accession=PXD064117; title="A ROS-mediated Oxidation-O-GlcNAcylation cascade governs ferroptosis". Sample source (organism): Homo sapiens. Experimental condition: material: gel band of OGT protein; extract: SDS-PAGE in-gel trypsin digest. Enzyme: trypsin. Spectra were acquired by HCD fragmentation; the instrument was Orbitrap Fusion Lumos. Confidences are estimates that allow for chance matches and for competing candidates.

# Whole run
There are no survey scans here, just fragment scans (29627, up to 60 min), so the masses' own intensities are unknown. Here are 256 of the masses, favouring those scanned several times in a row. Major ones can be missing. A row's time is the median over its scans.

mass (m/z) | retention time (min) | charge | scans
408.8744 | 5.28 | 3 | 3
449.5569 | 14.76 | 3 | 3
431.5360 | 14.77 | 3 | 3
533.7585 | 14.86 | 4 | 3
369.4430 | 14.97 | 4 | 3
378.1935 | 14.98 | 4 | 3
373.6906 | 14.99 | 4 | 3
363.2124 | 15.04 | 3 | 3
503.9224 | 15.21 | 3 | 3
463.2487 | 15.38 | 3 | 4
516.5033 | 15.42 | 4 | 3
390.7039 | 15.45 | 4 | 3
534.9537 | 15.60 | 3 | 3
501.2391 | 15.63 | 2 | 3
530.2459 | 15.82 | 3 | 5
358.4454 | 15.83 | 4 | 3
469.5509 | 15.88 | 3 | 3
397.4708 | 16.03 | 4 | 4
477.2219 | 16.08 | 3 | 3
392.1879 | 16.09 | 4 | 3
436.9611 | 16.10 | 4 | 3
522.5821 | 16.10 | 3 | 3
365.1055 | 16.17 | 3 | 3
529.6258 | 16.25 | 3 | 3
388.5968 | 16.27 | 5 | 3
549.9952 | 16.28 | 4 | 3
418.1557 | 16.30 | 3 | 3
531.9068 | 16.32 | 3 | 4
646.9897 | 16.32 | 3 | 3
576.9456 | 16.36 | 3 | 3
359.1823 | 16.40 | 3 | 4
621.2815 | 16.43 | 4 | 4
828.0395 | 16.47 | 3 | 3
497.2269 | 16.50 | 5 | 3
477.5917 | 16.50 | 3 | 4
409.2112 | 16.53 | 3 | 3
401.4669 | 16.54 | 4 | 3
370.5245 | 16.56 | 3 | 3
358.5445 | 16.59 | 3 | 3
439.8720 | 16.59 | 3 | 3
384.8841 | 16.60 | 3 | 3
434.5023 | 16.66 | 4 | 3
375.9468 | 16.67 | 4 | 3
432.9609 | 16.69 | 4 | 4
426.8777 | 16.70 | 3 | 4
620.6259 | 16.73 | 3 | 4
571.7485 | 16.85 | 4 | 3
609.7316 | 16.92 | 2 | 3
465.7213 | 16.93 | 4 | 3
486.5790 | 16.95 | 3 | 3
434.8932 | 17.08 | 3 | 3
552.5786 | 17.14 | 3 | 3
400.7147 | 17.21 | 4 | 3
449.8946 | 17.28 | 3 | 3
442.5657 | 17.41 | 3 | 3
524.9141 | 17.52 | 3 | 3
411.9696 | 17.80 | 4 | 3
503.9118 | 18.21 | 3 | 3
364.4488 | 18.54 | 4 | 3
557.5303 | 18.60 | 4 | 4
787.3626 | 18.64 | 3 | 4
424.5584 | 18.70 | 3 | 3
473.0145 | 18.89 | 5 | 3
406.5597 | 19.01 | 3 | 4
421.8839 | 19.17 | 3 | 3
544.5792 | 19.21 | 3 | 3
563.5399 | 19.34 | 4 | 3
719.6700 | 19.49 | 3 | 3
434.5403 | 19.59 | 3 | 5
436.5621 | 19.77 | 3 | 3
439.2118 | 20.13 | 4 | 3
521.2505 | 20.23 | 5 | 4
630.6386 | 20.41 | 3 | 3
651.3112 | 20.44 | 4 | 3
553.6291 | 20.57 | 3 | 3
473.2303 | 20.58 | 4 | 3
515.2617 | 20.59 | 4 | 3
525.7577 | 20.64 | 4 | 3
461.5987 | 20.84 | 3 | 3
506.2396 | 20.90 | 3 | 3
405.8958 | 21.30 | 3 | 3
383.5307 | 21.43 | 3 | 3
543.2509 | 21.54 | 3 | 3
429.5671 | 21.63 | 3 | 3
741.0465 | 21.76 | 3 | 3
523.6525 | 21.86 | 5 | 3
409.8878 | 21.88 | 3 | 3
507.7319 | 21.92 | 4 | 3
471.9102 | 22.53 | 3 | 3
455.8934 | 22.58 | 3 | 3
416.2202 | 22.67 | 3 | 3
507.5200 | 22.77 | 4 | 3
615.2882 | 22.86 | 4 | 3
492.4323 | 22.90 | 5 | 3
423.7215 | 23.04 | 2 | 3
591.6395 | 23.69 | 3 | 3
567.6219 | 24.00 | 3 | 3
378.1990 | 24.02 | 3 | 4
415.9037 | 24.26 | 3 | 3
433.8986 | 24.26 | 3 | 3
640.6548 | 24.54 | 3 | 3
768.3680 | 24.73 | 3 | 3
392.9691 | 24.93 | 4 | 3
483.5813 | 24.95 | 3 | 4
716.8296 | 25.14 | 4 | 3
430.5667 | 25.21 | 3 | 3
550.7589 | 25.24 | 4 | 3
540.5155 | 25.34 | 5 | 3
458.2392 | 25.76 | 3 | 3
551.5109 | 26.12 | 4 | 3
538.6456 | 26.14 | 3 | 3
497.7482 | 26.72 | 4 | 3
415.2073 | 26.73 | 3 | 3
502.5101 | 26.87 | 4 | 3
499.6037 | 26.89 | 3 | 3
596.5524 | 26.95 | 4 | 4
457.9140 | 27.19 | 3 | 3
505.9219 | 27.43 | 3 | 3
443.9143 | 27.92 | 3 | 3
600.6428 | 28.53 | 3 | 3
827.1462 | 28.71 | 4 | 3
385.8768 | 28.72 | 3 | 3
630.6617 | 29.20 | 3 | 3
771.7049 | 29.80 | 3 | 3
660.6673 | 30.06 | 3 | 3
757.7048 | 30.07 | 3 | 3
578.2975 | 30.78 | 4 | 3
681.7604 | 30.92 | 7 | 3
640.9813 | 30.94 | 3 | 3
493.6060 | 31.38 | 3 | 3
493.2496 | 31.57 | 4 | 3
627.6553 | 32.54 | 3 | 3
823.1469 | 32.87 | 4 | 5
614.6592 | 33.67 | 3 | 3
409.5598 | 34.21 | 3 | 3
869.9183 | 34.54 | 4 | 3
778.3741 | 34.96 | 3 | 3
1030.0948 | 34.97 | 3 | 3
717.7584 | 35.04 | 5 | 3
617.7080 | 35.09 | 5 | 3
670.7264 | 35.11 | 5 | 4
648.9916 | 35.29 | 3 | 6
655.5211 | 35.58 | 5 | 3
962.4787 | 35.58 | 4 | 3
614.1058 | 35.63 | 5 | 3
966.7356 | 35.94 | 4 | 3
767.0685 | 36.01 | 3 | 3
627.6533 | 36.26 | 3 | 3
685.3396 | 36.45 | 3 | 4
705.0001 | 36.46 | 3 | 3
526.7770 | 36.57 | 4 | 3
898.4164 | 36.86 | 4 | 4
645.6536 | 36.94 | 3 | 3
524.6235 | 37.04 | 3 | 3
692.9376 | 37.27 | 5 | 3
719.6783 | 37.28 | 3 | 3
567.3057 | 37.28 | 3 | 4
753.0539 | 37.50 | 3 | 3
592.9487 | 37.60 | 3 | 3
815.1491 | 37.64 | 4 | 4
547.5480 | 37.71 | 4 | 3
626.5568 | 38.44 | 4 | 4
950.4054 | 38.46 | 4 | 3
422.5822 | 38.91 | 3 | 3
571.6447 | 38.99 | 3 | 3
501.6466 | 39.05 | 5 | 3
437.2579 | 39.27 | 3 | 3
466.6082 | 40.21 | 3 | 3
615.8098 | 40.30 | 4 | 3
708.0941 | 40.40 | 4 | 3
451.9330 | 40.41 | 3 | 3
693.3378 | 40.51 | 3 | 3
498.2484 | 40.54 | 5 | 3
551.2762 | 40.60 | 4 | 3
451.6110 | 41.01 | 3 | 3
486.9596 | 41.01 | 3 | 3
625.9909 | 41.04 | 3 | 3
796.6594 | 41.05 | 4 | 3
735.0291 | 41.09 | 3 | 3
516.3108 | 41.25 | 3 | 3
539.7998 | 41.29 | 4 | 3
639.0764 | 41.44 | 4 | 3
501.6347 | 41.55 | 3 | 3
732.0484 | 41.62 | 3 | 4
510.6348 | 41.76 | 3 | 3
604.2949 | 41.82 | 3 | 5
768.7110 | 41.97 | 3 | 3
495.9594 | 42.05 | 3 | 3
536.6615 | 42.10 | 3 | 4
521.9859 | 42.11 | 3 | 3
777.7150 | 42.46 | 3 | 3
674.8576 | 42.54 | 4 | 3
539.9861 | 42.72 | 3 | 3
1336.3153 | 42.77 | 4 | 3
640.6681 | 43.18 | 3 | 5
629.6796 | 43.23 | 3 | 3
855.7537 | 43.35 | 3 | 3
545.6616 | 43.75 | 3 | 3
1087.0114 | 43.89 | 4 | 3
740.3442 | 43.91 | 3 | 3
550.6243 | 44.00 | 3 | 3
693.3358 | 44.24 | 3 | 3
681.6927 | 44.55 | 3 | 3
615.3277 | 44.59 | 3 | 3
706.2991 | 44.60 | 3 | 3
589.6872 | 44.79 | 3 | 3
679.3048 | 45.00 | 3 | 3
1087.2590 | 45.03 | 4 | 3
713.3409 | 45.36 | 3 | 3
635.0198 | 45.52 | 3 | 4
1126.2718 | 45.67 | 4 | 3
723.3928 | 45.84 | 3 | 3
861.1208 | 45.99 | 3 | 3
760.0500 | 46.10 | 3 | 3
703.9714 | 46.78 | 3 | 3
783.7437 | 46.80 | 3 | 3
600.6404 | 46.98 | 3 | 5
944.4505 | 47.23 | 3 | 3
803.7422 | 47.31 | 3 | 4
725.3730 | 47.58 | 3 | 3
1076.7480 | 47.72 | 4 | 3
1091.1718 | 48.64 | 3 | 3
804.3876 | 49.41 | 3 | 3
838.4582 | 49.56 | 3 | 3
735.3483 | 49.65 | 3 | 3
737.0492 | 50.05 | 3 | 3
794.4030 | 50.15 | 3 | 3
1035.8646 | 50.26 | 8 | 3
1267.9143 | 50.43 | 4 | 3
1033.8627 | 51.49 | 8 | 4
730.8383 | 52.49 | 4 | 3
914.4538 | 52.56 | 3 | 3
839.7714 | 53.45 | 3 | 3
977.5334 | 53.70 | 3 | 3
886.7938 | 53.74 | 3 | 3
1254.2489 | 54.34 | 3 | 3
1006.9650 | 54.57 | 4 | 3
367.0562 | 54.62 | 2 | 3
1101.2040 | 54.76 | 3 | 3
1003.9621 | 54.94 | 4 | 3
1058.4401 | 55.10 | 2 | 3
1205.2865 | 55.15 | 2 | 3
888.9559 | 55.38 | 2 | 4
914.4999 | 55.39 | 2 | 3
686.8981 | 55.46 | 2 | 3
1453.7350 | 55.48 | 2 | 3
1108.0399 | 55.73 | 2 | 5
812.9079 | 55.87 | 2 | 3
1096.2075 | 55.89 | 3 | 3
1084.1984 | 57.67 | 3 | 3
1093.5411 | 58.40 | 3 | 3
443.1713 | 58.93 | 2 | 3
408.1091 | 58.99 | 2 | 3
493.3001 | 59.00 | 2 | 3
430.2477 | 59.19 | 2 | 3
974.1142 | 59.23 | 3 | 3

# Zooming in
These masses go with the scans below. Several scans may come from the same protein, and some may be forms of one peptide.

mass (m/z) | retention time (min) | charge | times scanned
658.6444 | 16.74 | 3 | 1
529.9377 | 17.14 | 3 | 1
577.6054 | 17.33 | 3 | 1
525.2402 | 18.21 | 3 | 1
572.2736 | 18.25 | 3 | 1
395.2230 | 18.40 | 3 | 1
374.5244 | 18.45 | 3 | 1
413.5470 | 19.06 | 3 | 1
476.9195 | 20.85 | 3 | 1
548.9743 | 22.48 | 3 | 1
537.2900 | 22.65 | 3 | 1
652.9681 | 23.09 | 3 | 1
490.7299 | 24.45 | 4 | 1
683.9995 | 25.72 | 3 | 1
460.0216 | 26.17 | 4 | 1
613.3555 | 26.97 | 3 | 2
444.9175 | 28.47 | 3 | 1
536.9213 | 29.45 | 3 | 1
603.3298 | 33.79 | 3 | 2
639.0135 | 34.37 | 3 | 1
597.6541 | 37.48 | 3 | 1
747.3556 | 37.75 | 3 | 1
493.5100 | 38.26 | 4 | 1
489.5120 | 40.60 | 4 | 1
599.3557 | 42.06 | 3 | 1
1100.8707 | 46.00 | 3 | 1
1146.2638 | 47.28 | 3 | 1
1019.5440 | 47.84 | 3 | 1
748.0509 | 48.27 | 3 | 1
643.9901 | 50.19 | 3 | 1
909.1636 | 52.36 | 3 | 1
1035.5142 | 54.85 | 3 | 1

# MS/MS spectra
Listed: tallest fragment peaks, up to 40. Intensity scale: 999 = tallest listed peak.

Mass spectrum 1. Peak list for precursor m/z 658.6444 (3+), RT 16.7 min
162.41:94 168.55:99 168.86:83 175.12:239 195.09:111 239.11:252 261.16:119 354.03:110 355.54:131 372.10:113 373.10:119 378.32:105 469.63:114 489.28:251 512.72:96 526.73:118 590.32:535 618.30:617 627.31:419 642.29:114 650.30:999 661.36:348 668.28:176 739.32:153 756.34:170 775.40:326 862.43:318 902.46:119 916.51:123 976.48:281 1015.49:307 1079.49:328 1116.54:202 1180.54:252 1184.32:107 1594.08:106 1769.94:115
Proposed peptide: QYNHAAANQNSNATSNIR (fairly confident, 90%)
Ions assigned:
175.12,y1
489.28,y4
590.32,y5
661.36,y6
668.28,b6-NH3
739.32,b7-NH3
756.34,b7
775.40,y7
862.43,y8
976.48,y9

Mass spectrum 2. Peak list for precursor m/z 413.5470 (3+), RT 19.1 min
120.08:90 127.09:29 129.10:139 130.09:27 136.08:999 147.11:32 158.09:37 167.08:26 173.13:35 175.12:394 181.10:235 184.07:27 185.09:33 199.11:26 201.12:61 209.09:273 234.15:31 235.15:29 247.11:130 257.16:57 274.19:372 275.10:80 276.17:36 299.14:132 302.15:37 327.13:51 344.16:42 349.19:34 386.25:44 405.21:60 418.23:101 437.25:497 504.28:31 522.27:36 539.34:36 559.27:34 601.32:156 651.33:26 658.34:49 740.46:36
Proposed peptide: KLDSDVYPSSK (confident, 98%)
Ions assigned:
129.10,y1-H2O
130.09,y1-NH3
136.08,Y immonium
147.11,y1
234.15,y2
418.23,y4
559.27,b5
658.34,b6

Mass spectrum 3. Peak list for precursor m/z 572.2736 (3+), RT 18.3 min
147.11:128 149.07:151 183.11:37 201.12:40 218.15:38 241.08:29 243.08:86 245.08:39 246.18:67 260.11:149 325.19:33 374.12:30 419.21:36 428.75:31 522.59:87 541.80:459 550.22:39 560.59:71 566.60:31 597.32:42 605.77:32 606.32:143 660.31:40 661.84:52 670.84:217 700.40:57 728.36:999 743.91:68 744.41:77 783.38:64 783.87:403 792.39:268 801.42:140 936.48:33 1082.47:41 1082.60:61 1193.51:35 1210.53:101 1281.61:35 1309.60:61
Proposed peptide: MQDEEPERPTGAQVK (confident, 99%)
Ions assigned:
147.11,y1
243.08,b2-NH3
245.08,int(DE)
246.18,y2
260.11,b2
374.12,int(DEE)
428.75,y8 2+
541.80,y10 2+
566.60,prec-NH3 3+
597.32,y11-H2O 2+
606.32,y11 2+
661.84,y12-H2O 2+
670.84,y12 2+
700.40,y7
728.36,y13 2+
783.38,y14-H2O 2+
783.87,y14-NH3 2+
792.39,y14 2+
1082.60,y10

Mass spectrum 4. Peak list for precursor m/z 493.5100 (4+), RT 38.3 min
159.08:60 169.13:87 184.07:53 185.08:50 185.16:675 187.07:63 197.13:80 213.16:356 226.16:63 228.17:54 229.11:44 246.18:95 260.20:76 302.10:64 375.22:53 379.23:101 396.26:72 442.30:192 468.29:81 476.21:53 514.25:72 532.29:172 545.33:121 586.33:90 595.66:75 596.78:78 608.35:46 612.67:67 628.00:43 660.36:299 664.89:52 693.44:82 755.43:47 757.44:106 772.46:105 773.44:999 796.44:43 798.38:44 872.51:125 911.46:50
Proposed peptide: ADDGFHLLLMTPKPM[+15.9949]IR (fairly confident, 90%)
Ions assigned:
159.08,a2
187.07,b2
302.10,b3
468.29,y4-CH4SO
532.29,y4
595.66,y15 3+
608.35,y10 2+
664.89,y11 2+
693.44,y6-CH4SO
757.44,y6

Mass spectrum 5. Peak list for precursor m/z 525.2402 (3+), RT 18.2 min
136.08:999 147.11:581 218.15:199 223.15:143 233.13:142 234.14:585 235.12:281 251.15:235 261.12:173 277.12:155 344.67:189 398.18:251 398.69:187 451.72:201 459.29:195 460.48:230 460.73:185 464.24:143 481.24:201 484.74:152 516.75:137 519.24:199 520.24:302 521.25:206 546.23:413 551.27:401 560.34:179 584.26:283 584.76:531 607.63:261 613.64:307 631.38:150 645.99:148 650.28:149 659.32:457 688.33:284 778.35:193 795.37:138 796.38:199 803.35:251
Proposed peptide: RMEELHN[+0.9840]QEMQK (tentative, 60%); else RMEELHNQ[+0.9840]EMQK (doubtful, 35%)
Ions assigned, assuming the first:
147.11,y1
398.69,b6 2+
519.24,prec-H2O 3+
520.24,b8 2+
546.23,b4
584.76,b9 2+
650.28,b10 2+
659.32,b5
778.35,y6
796.38,b6

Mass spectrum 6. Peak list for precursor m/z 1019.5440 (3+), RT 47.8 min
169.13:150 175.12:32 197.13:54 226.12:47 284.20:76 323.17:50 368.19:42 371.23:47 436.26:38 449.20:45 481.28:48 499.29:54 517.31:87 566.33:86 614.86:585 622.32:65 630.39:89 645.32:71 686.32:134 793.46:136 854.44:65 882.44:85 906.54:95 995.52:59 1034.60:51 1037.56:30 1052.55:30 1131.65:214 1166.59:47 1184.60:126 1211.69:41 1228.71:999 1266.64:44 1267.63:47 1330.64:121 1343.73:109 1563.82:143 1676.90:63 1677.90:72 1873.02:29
Proposed peptide: GLLSQPGPSSLM[+15.9949]PVLGYDPPQLYLTQLR (confident, 99%)
Ions assigned:
169.13,int(PV-CO)
175.12,y1
197.13,int(PV)
226.12,int(QP)
284.20,b3
323.17,int(PPQ)
371.23,b4
436.26,int(PPQL)
449.20,int(LGYD)
481.28,b5-H2O
499.29,b5
517.31,y4
566.33,y9 2+
614.86,y10 2+
630.39,y5
645.32,int(PVLGYD)
793.46,y6
906.54,y7
1034.60,y8
1037.56,b11
1131.65,y9
1166.59,b12-H2O
1184.60,b12
1211.69,y10-NH3
1228.71,y10
1343.73,y11
1563.82,y13
1676.90,y14
1677.90,y14 isotope
1873.02,y16

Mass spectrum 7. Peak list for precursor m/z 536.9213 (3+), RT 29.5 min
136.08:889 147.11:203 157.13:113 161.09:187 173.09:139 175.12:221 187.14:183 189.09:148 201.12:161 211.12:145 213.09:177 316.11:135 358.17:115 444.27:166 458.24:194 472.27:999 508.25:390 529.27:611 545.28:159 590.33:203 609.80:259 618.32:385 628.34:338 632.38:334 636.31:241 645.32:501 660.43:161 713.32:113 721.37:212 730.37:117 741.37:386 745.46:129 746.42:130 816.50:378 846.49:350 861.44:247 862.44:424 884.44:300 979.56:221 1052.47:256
Proposed peptide: NSGVNYLILDDDDR (tentative, 60%); else something unlisted (tentative, 40%)
Ions assigned:
136.08,Y immonium
175.12,y1
358.17,b4
861.44,b8
Probable second peptide in the scan: KVIQYLAYVASSHK/3 at m/z 536.30, with y1 147.11, y4 458.24, y5 529.27, y6 628.34, b5 632.38, b6 745.46, b7 816.50, y8 862.44, b8 979.56

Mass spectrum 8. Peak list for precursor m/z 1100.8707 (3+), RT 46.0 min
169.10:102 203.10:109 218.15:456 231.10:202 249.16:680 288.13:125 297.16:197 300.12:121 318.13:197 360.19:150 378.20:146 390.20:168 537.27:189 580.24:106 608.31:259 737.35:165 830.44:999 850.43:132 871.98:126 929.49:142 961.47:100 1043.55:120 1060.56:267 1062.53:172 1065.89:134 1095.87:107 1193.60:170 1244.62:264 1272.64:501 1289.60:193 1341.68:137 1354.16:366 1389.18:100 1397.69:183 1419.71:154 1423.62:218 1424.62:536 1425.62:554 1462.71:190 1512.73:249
Proposed peptide: YLTESYGTGQDIDDRIVEANPLLEAFGN[+0.9840]AK (confident, 98%)
Ions assigned:
203.10,int(TE-CO)
218.15,y2
231.10,int(TE)
249.16,a2
300.12,int(TES-H2O)
318.13,int(TES)
360.19,b3-H2O
378.20,b3
390.20,y4
537.27,y5
608.31,y6
737.35,y7
850.43,y8
871.98,y16 2+
929.49,y17 2+
1043.55,y19 2+
1060.56,y10
1193.60,y22 2+
1272.64,y24 2+
1354.16,y25 2+
1389.18,y26-NH3 2+
1397.69,y26 2+
1425.62,b13-H2O
1512.73,y28 2+

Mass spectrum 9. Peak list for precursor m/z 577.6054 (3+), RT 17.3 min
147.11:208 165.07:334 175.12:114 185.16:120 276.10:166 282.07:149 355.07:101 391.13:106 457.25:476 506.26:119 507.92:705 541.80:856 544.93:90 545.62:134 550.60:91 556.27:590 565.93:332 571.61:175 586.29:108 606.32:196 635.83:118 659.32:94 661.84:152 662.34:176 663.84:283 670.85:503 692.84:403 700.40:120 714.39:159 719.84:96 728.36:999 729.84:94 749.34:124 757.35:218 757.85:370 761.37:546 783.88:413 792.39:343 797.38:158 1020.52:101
Relative to scan 3, the neutral mass is about 16.00 Da heavier. Recurring here: that scan's y1, y7, y10 2+, y11 2+, y12 2+, y13 2+ and y14 2+. Moved by the same mass: that scan's b2 to 276.10.
Proposed peptide: M[+15.9949]QDEEPERPTGAQVK (confident, 99%)
Ions assigned:
147.11,y1
276.10,b2
391.13,b3
541.80,y10 2+
556.27,prec-CH4SO 3+
571.61,prec-H2O 3+
606.32,y11 2+
661.84,y12-H2O 2+
662.34,y12-H2O 2+ isotope
670.85,y12 2+
700.40,y7
719.84,y13-NH3 2+
728.36,y13 2+
783.88,y14-NH3 2+
792.39,y14 2+

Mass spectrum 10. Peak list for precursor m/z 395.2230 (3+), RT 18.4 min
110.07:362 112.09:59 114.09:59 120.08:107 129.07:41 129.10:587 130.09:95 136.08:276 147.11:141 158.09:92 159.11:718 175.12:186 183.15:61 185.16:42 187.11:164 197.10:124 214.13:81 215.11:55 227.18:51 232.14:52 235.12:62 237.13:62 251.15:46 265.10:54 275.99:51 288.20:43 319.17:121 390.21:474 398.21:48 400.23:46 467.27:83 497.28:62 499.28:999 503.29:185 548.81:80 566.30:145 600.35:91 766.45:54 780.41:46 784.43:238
Proposed peptide: SVGRPSPLASGR (confident, 99%)
Ions assigned:
112.09,R-NH3 immonium
158.09,y1-NH3
159.11,a2
175.12,y1
187.11,b2
214.13,y2-H2O
215.11,y2-NH3
232.14,y2
319.17,y3
390.21,y4
398.21,int(GRPS)
400.23,b4
497.28,b5
499.28,y10 2+
503.29,y5
548.81,y11 2+
566.30,b6-H2O
600.35,y6
784.43,y8

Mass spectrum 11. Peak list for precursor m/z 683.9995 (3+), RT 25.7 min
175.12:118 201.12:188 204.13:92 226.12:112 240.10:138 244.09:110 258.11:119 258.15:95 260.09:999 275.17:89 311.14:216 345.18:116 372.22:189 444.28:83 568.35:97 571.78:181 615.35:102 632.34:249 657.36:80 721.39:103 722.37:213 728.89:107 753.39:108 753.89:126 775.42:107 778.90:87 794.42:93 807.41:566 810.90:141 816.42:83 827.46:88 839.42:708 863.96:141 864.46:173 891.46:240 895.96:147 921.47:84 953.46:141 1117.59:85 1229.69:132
Proposed peptide: SGDLGDM[+15.9949]EPLKGTTPLM[+15.9949]QK (confident, 99%)
Ions assigned:
258.15,y2-NH3
260.09,b3
275.17,y2
568.35,y5-CH4SO
615.35,y11 2+
632.34,y5
721.39,y13-CH4SO 2+
753.39,y13 2+
753.89,y13 2+ isotope
778.90,y14-CH4SO 2+
807.41,y15-CH4SO 2+
810.90,y14 2+
827.46,y8-CH4SO
839.42,y15 2+
863.96,y16-CH4SO 2+
864.46,y16-CH4SO 2+ isotope
891.46,y8
895.96,y16 2+
921.47,y17-CH4SO 2+
953.46,y17 2+
1229.69,y11

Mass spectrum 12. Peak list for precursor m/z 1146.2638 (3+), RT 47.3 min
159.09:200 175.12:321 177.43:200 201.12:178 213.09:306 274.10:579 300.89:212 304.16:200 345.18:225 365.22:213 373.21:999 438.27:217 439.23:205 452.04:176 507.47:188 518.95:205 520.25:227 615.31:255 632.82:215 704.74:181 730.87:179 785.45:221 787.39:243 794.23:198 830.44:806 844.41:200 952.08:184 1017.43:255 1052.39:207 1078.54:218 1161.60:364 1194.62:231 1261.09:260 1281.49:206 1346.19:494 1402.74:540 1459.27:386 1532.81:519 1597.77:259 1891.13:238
Proposed peptide: SEGVFLLTTTPRPVIVEPLEQLDDEDGLPEK (fairly confident, 90%)
Ions assigned:
274.10,b3
373.21,y3
520.25,b5
615.31,b6-H2O
787.39,y7
1017.43,y9
1194.62,y21 2+
1346.19,y24 2+
1402.74,y25 2+
1459.27,y26 2+
1532.81,b28 2+
1597.77,y14

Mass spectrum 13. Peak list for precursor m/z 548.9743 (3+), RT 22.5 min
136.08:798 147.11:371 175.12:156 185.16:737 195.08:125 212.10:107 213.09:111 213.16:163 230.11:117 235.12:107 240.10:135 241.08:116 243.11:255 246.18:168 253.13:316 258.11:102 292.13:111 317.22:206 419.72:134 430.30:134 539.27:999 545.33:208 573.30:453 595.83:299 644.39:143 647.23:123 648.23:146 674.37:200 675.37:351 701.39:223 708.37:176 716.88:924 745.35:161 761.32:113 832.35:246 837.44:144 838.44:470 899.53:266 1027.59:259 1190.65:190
Proposed peptide: VINQYQVVKPTAER (confident, 99%)
Ions assigned:
136.08,Y immonium
175.12,y1
185.16,a2
213.16,b2
230.11,y4-NH3 2+
243.11,int(NQ)
292.13,int(QY)
573.30,y5
595.83,y10 2+
701.39,y6
708.37,y12-NH3 2+
716.88,y12 2+
899.53,y8
1027.59,y9
1190.65,y10

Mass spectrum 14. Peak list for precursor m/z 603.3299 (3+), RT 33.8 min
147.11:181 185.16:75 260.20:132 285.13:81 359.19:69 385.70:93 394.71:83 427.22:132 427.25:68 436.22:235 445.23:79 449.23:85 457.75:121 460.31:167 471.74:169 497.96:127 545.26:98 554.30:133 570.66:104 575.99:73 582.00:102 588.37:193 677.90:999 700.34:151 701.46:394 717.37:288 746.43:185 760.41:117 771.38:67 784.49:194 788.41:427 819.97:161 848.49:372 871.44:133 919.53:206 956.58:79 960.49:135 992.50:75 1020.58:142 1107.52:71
Proposed peptide: QARPTYATAM[+15.9949]LQSLLK (confident, 99%)
Ions assigned:
147.11,y1
260.20,y2
359.19,b6 2+
385.70,b7-H2O 2+
394.71,b7 2+
445.23,b8 2+
460.31,y4
471.74,b9-H2O 2+
545.26,b10-H2O 2+
554.30,b5
582.00,prec-CH4SO 3+
588.37,y5
700.34,b6-NH3
701.46,y6
717.37,b6
760.41,a7
771.38,b7-NH3
784.49,y7-CH4SO
788.41,b7
848.49,y7
871.44,b8-H2O
919.53,y8
956.58,y9-CH4SO
960.49,b9
1020.58,y9
1107.52,b10

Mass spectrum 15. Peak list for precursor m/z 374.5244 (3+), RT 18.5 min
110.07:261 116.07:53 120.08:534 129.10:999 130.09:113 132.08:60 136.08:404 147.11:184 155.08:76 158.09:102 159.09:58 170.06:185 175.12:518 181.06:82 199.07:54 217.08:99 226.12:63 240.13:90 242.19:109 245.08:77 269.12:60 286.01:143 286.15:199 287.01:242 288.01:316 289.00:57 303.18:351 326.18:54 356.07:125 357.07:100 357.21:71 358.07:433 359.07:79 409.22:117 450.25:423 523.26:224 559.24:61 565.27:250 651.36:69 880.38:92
Proposed peptide: LKDEADFQR (confident, 98%)
Ions assigned:
120.08,F immonium
158.09,y1-NH3
175.12,y1
242.19,b2
286.15,y2-NH3
303.18,y2
357.21,b3
450.25,y3
565.27,y4
880.38,y7

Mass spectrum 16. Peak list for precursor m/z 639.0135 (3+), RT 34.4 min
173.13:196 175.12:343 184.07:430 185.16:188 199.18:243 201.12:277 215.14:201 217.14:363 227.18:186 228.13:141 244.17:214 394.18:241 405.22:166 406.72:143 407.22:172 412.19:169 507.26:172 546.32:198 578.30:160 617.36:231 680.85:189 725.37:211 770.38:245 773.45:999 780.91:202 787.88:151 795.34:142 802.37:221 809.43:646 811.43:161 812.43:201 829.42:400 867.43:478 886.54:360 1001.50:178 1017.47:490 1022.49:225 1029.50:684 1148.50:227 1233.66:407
Proposed peptide: SNSRLEDQVIGVALQASK (fairly confident, 90%)
Ions assigned:
184.07,b2-H2O
228.13,int(GVA)
546.32,y5
617.36,y6
773.45,y8
802.37,b7
886.54,y9
1001.50,a9
1029.50,b9

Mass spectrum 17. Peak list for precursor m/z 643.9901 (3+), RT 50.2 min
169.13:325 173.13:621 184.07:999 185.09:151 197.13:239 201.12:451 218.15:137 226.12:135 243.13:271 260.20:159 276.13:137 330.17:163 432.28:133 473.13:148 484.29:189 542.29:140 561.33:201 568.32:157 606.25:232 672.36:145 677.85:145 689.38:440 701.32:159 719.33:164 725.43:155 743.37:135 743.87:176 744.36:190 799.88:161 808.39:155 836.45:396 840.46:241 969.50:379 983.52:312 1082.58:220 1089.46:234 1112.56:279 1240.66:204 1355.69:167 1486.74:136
Proposed peptide: LSM[+15.9949]EELVEFFQETLAK (confident, 99%)
Ions assigned:
173.13,a2
201.12,b2
218.15,y2
432.28,y4
561.33,y5
606.25,b5
672.36,y6-NH3
689.38,y6
701.32,b6-H2O
719.33,b6
836.45,y7
983.52,y8
1112.56,y9

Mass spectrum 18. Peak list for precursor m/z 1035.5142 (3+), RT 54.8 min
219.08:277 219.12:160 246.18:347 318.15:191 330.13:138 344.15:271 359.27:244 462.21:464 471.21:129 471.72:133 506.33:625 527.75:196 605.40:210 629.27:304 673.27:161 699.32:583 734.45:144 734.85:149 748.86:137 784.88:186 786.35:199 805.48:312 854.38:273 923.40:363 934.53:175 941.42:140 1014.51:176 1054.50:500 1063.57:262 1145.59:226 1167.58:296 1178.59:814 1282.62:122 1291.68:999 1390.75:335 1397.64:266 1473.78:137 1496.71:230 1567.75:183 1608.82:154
Proposed peptide: VM[+15.9949]AHSSPQSILDDVAM[+15.9949]VLDEEAEVFIVK (confident, 99%)
Ions assigned:
219.08,int(M[+15.9949]A)
219.12,a2
246.18,y2
318.15,b3
330.13,int(DDV)
344.15,int(LDD)
359.27,y3
462.21,b9-H2O 2+
471.21,b9 2+
471.72,b9 2+ isotope
506.33,y4
527.75,b10 2+
605.40,y5
629.27,b6
699.32,b13 2+
734.45,y6
748.86,b14 2+
805.48,y7
854.38,b8
923.40,b9-H2O
934.53,y8
941.42,b9
1054.50,b10
1063.57,y9
1167.58,b11
1178.59,y10
1282.62,b12
1291.68,y11
1390.75,y12
1397.64,b13
1473.78,y13-CH4SO
1496.71,b14
1567.75,b15
1608.82,y14

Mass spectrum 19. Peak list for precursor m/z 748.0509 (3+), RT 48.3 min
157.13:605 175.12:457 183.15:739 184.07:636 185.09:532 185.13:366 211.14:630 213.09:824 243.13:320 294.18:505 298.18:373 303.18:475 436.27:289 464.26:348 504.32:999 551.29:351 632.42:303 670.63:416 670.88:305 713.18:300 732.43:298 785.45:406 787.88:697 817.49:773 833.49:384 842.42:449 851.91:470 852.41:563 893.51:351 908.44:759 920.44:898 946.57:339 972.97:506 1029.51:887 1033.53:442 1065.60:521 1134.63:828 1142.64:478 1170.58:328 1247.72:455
Proposed peptide: unassigned

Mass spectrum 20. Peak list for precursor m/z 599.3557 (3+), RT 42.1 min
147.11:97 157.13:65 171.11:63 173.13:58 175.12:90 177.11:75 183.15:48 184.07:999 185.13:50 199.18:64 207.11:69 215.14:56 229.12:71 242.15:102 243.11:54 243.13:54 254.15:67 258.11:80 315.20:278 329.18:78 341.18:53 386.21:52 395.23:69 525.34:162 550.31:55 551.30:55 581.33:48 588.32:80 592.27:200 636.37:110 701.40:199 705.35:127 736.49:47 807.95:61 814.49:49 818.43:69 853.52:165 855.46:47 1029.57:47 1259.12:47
Proposed peptide: KMAVASILQSLQPLPAK picked at isotope +1 (confident, 99%)
Ions assigned:
147.11,y1
207.11,b4-NH3 2+
242.15,int(AVA)
315.20,y3
329.18,int(LQS)
525.34,y5
588.32,b6
636.37,y6-NH3
701.40,b7
814.49,b8
853.52,y8
1029.57,b10

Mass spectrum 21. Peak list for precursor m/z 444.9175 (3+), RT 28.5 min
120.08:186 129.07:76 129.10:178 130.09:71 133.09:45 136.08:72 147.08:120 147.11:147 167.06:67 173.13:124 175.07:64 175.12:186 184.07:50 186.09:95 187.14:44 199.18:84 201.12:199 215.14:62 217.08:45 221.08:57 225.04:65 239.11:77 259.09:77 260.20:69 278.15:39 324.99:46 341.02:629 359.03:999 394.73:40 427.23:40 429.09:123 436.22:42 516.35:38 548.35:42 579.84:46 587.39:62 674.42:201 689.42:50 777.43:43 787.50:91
Proposed peptide: SSEELLSALQKK (confident, 99%)
Ions assigned:
129.10,y1-H2O
130.09,y1-NH3
147.08,a2
147.11,y1
175.07,b2
516.35,y4
579.84,y10 2+
587.39,y5
674.42,y6
787.50,y7

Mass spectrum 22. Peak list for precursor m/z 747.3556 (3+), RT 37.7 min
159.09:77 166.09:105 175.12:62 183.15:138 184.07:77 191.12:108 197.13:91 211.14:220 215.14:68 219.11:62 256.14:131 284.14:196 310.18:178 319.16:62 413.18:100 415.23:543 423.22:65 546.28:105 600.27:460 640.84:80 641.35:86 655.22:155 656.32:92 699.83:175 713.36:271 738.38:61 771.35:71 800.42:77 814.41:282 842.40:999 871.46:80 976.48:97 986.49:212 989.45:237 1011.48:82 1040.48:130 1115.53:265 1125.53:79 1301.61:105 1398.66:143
Proposed peptide: GREGAEIEPWEDADYLVYK (confident, 99%)
Ions assigned:
159.09,W immonium
256.14,int(PW-CO)
284.14,int(PW)
310.18,y2
413.18,int(EPW)
600.27,b6
699.83,y11 2+
713.36,b7
800.42,y6
814.41,a8
842.40,b8
871.46,y7
986.49,y8
1115.53,y9
1125.53,b10
1301.61,y10
1398.66,y11

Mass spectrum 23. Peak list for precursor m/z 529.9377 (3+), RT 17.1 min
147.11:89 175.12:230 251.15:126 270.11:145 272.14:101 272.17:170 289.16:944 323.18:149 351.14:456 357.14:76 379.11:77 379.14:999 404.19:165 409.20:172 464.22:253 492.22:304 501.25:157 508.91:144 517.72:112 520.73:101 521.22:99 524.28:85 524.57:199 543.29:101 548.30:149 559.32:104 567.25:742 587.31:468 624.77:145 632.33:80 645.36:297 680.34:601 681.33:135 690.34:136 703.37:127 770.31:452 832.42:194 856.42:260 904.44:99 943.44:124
Proposed peptide: LRESTPGDSPSTVNK (fairly confident, 90%)
Ions assigned:
147.11,y1
323.18,y6 2+
501.25,y10 2+
548.30,y5
559.32,a5
587.31,b5
645.36,y6
856.42,b8
904.44,y9
943.44,b9

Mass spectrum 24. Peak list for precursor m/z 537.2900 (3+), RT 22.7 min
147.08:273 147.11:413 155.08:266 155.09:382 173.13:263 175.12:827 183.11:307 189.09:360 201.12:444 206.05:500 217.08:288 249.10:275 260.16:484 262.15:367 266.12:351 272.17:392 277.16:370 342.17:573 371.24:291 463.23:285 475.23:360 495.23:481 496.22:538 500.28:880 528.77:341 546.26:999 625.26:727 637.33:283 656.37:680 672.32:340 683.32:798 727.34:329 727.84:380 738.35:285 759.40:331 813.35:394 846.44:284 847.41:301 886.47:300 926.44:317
Proposed peptide: EVSKPVGGAEGVEVPR (fairly confident, 90%)
Ions assigned:
175.12,y1
201.12,a2
262.15,b5-H2O 2+
272.17,y2
371.24,y3
500.28,y4
656.37,y6
Probable second peptide in the scan: HQAFEAELHANADR/3 at m/z 536.92, with b2 266.12, y4 475.23, y5 546.26, y6 683.32, b7 813.35, b8 926.44

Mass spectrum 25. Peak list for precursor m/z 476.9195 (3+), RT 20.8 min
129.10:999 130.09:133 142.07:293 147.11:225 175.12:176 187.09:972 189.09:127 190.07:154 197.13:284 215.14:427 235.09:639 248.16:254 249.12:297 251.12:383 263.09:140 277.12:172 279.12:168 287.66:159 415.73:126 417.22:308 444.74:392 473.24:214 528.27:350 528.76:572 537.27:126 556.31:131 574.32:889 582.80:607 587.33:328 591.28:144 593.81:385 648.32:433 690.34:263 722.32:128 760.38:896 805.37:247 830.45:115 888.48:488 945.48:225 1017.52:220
Proposed peptide: EILQDKDGLNQR (confident, 99%)
Ions assigned:
175.12,y1
215.14,a2
415.73,y7 2+
417.22,y3
473.24,y8 2+
528.27,y9-H2O 2+
528.76,y9-NH3 2+
537.27,y9 2+
587.33,y5
593.81,y10 2+
830.45,y7
945.48,y8
Probable second peptide in the scan: MMFEKGEPTQTK/3 at m/z 476.23, with y1 147.11, y2 248.16, b2 263.09, y5 574.32, y7 760.38, y8 888.48, y9 1017.52

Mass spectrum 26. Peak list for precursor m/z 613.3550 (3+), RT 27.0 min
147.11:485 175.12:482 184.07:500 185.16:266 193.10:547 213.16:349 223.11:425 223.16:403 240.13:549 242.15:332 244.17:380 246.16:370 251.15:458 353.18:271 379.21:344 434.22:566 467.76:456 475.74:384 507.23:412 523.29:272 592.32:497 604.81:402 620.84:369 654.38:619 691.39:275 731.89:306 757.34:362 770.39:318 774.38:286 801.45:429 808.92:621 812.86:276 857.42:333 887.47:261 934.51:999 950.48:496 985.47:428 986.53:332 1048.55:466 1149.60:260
Proposed peptide: GTVIKVPLKVEQANN[+0.9840]AR (doubtful, 35%); else something unlisted (leaning, 65%)
Ions assigned:
175.12,y1
240.13,b3-H2O
246.16,y2
620.84,y11 2+

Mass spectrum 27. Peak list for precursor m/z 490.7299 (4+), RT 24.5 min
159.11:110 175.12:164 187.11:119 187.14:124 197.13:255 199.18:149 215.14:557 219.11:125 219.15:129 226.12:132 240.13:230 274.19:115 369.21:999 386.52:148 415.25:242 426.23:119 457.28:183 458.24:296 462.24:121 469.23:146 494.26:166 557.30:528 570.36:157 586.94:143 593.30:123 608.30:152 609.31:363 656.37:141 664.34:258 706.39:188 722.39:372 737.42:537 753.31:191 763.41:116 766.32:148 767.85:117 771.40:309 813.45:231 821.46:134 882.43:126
Proposed peptide: no reliable match

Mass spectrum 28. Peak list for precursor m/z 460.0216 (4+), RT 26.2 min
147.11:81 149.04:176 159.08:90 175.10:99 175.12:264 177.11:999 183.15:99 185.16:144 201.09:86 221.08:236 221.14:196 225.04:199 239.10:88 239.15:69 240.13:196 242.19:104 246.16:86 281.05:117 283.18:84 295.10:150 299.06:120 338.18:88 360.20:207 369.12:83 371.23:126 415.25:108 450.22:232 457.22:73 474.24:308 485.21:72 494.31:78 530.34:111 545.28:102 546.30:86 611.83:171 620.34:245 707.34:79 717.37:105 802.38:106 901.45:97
Proposed peptide: GTVIKVPLKVEQANNAR (confident, 99%)
Ions assigned:
159.08,b2
175.12,y1
240.13,b3-H2O
246.16,y2
360.20,y3
371.23,b4
457.22,y4-NH3
474.24,y4
545.28,y5
611.83,y11-NH3 2+
620.34,y11 2+
802.38,y7
901.45,y8

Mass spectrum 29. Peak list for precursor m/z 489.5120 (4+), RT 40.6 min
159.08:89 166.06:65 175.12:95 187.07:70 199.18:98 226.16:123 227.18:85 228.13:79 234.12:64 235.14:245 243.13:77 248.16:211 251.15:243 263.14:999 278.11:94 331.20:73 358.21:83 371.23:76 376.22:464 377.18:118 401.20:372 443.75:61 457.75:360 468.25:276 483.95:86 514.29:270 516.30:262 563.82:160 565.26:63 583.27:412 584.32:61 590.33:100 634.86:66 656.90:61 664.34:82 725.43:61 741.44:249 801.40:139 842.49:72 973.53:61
Against scan 4, the neutral mass is about 15.99 Da lighter. The peaks in common include scan 4's b2. Moved by the same mass, divided by the ion's charge: that scan's y4 to 516.30, y6 to 741.44, y11 2+ to 656.90, y15 3+ to 590.33.
Proposed peptide: ADDGFHLLLMTPKPMIR (confident, 99%)
Ions assigned:
159.08,a2
175.12,y1
187.07,b2
371.23,y6 2+
483.95,y12 3+
516.30,y4
590.33,y15 3+
656.90,y11 2+
725.43,y12 2+
741.44,y6
842.49,y7
973.53,y8

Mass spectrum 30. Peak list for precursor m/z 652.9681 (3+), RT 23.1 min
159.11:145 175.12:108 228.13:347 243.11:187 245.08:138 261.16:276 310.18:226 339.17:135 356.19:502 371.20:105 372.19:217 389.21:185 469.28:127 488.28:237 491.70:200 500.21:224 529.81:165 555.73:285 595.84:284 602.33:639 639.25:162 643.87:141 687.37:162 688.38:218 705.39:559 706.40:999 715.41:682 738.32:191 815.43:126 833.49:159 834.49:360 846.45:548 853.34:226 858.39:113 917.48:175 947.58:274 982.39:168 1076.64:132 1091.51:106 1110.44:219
Proposed peptide: [-17.0265]-QYNHAAANQNSNATSNIR (tentative, 60%); else something unlisted (tentative, 40%)
Ions assigned:
175.12,y1
853.34,b8
Probable second peptide in the scan: M[+15.9949]SM[+15.9949]KEVDEQMLNVQNK/3 at m/z 652.63, with y2 261.16, y3 389.21, y4 488.28, y5 602.33, b5 639.25, y6 715.41, b6 738.32, y7 846.45, b8 982.39, b9 1110.44

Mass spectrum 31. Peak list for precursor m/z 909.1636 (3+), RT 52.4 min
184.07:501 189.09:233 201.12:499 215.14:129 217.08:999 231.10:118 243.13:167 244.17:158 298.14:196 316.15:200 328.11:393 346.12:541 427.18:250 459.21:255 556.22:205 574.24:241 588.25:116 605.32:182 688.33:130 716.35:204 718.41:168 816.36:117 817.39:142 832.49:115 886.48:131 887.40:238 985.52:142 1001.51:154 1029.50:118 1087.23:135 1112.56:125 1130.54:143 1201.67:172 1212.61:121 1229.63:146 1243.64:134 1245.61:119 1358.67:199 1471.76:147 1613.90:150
Proposed peptide: LVM[+15.9949]VEPVEAQPTTLADAIILLTESR (tentative, 60%); else something unlisted (tentative, 40%)
Ions assigned:
605.32,y5
718.41,y6
1112.56,b10
1201.67,y11
1613.90,y15

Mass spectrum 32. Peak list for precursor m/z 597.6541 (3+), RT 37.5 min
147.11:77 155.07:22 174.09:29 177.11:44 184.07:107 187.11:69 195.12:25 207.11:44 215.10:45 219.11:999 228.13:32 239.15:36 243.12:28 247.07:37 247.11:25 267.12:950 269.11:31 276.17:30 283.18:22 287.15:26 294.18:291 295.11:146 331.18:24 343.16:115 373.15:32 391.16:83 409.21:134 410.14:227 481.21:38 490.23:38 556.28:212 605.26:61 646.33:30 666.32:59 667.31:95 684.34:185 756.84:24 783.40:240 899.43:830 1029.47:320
Proposed peptide: [-17.0265]-QARPTYATAM[+15.9949]LQSLLK (tentative, 60%); else something unlisted (tentative, 40%)
Ions assigned:
147.11,y1
666.32,b12 2+

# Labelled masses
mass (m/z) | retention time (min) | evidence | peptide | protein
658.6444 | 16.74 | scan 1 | QYNHAAANQNSNATSNIR | USP6NL
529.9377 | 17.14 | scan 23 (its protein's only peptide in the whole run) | LRESTPGDSPSTVNK | UBAP2 (rests on one peptide)
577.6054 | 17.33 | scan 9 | M[+15.9949]QDEEPERPTGAQVK | AFAP1L1
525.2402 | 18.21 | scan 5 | RMEELHN[+0.9840]QEMQK (site uncertain) | SFPQ
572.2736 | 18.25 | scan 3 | MQDEEPERPTGAQVK | AFAP1L1
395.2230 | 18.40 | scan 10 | SVGRPSPLASGR | USP6NL
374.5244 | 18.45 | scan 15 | LKDEADFQR | USP6NL
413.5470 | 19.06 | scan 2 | KLDSDVYPSSK | QSER1
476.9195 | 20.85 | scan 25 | EILQDKDGLNQR | NOL6
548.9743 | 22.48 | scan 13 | VINQYQVVKPTAER | USP10
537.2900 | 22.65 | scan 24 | EVSKPVGGAEGVEVPR | AFAP1L1
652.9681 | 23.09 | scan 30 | [-17.0265]-QYNHAAANQNSNATSNIR (uncertain) | USP6NL, if the peptide is right
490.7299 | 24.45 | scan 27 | unlabelled | -
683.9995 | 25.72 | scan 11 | SGDLGDM[+15.9949]EPLKGTTPLM[+15.9949]QK | a variant or close relative of CTNND1
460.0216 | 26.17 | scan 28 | GTVIKVPLKVEQANNAR | MYO6
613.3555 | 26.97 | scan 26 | GTVIKVPLKVEQANN[+0.9840]AR (only a guess) | MYO6, if the peptide is right
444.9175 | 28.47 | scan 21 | SSEELLSALQKK | MYO6
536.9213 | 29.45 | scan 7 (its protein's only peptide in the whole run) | NSGVNYLILDDDDR (uncertain) | BCAR3, if the peptide is right (rests on one peptide)
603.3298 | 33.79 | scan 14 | QARPTYATAM[+15.9949]LQSLLK | MYO6
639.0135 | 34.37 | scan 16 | SNSRLEDQVIGVALQASK | QSER1
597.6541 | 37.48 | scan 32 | [-17.0265]-QARPTYATAM[+15.9949]LQSLLK (uncertain) | MYO6, if the peptide is right
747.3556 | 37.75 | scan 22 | GREGAEIEPWEDADYLVYK | USP6NL
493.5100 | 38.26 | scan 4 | ADDGFHLLLMTPKPM[+15.9949]IR | NOL6
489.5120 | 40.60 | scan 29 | ADDGFHLLLMTPKPMIR | NOL6
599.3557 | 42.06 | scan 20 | KMAVASILQSLQPLPAK picked at isotope +1 | AFAP1L1
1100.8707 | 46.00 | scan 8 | YLTESYGTGQDIDDRIVEANPLLEAFGN[+0.9840]AK | MYO6
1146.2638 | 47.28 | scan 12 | SEGVFLLTTTPRPVIVEPLEQLDDEDGLPEK | SFPQ
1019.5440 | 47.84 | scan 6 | GLLSQPGPSSLM[+15.9949]PVLGYDPPQLYLTQLR | NOL6
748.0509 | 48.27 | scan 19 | unlabelled | -
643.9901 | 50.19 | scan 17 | LSM[+15.9949]EELVEFFQETLAK | USP6NL
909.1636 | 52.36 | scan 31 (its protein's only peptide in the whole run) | LVM[+15.9949]VEPVEAQPTTLADAIILLTESR (uncertain) | CAPN15, if the peptide is right (rests on one peptide)
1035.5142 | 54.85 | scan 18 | VM[+15.9949]AHSSPQSILDDVAM[+15.9949]VLDEEAEVFIVK | RBM25

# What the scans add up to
- Scans 1, 10, 15, 17 and 22: 5 peptides of USP6 N-terminal-like protein (USP6NL, Q92738). These scans cover residues 25-43, 314-329, 391-402, 443-451 and 463-480 of its 828 residues. Scan 30 may belong here too.
- Scans 2 and 16: 2 peptides of Glutamine and serine-rich protein 1 (QSER1, Q2KHR3). These scans cover residues 549-559 and 613-630 of its 1735 residues.
- Scans 3, 9, 20 and 24: 3 peptides of Actin filament-associated protein 1-like 1 (AFAP1L1, Q8TED9). These scans cover residues 34-50, 313-328 and 565-579 of its 768 residues.
- Scans 4, 6, 25 and 29: 3 peptides of Nucleolar protein 6 (NOL6, Q9H6R4). These scans cover residues 187-198, 452-468 and 1036-1063 of its 1146 residues.
- Scans 5 and 12: 2 peptides of Splicing factor, proline- and glutamine-rich (SFPQ, P23246). These scans cover residues 432-462 and 548-559 of its 707 residues.
- Scans 8, 14, 21 and 28: 4 peptides of Unconventional myosin-VI (MYO6, Q9UM54). These scans cover residues 167-196, 404-420, 905-916 and 1279-1294 of its 1294 residues. Scans 26 and 32 may belong here too.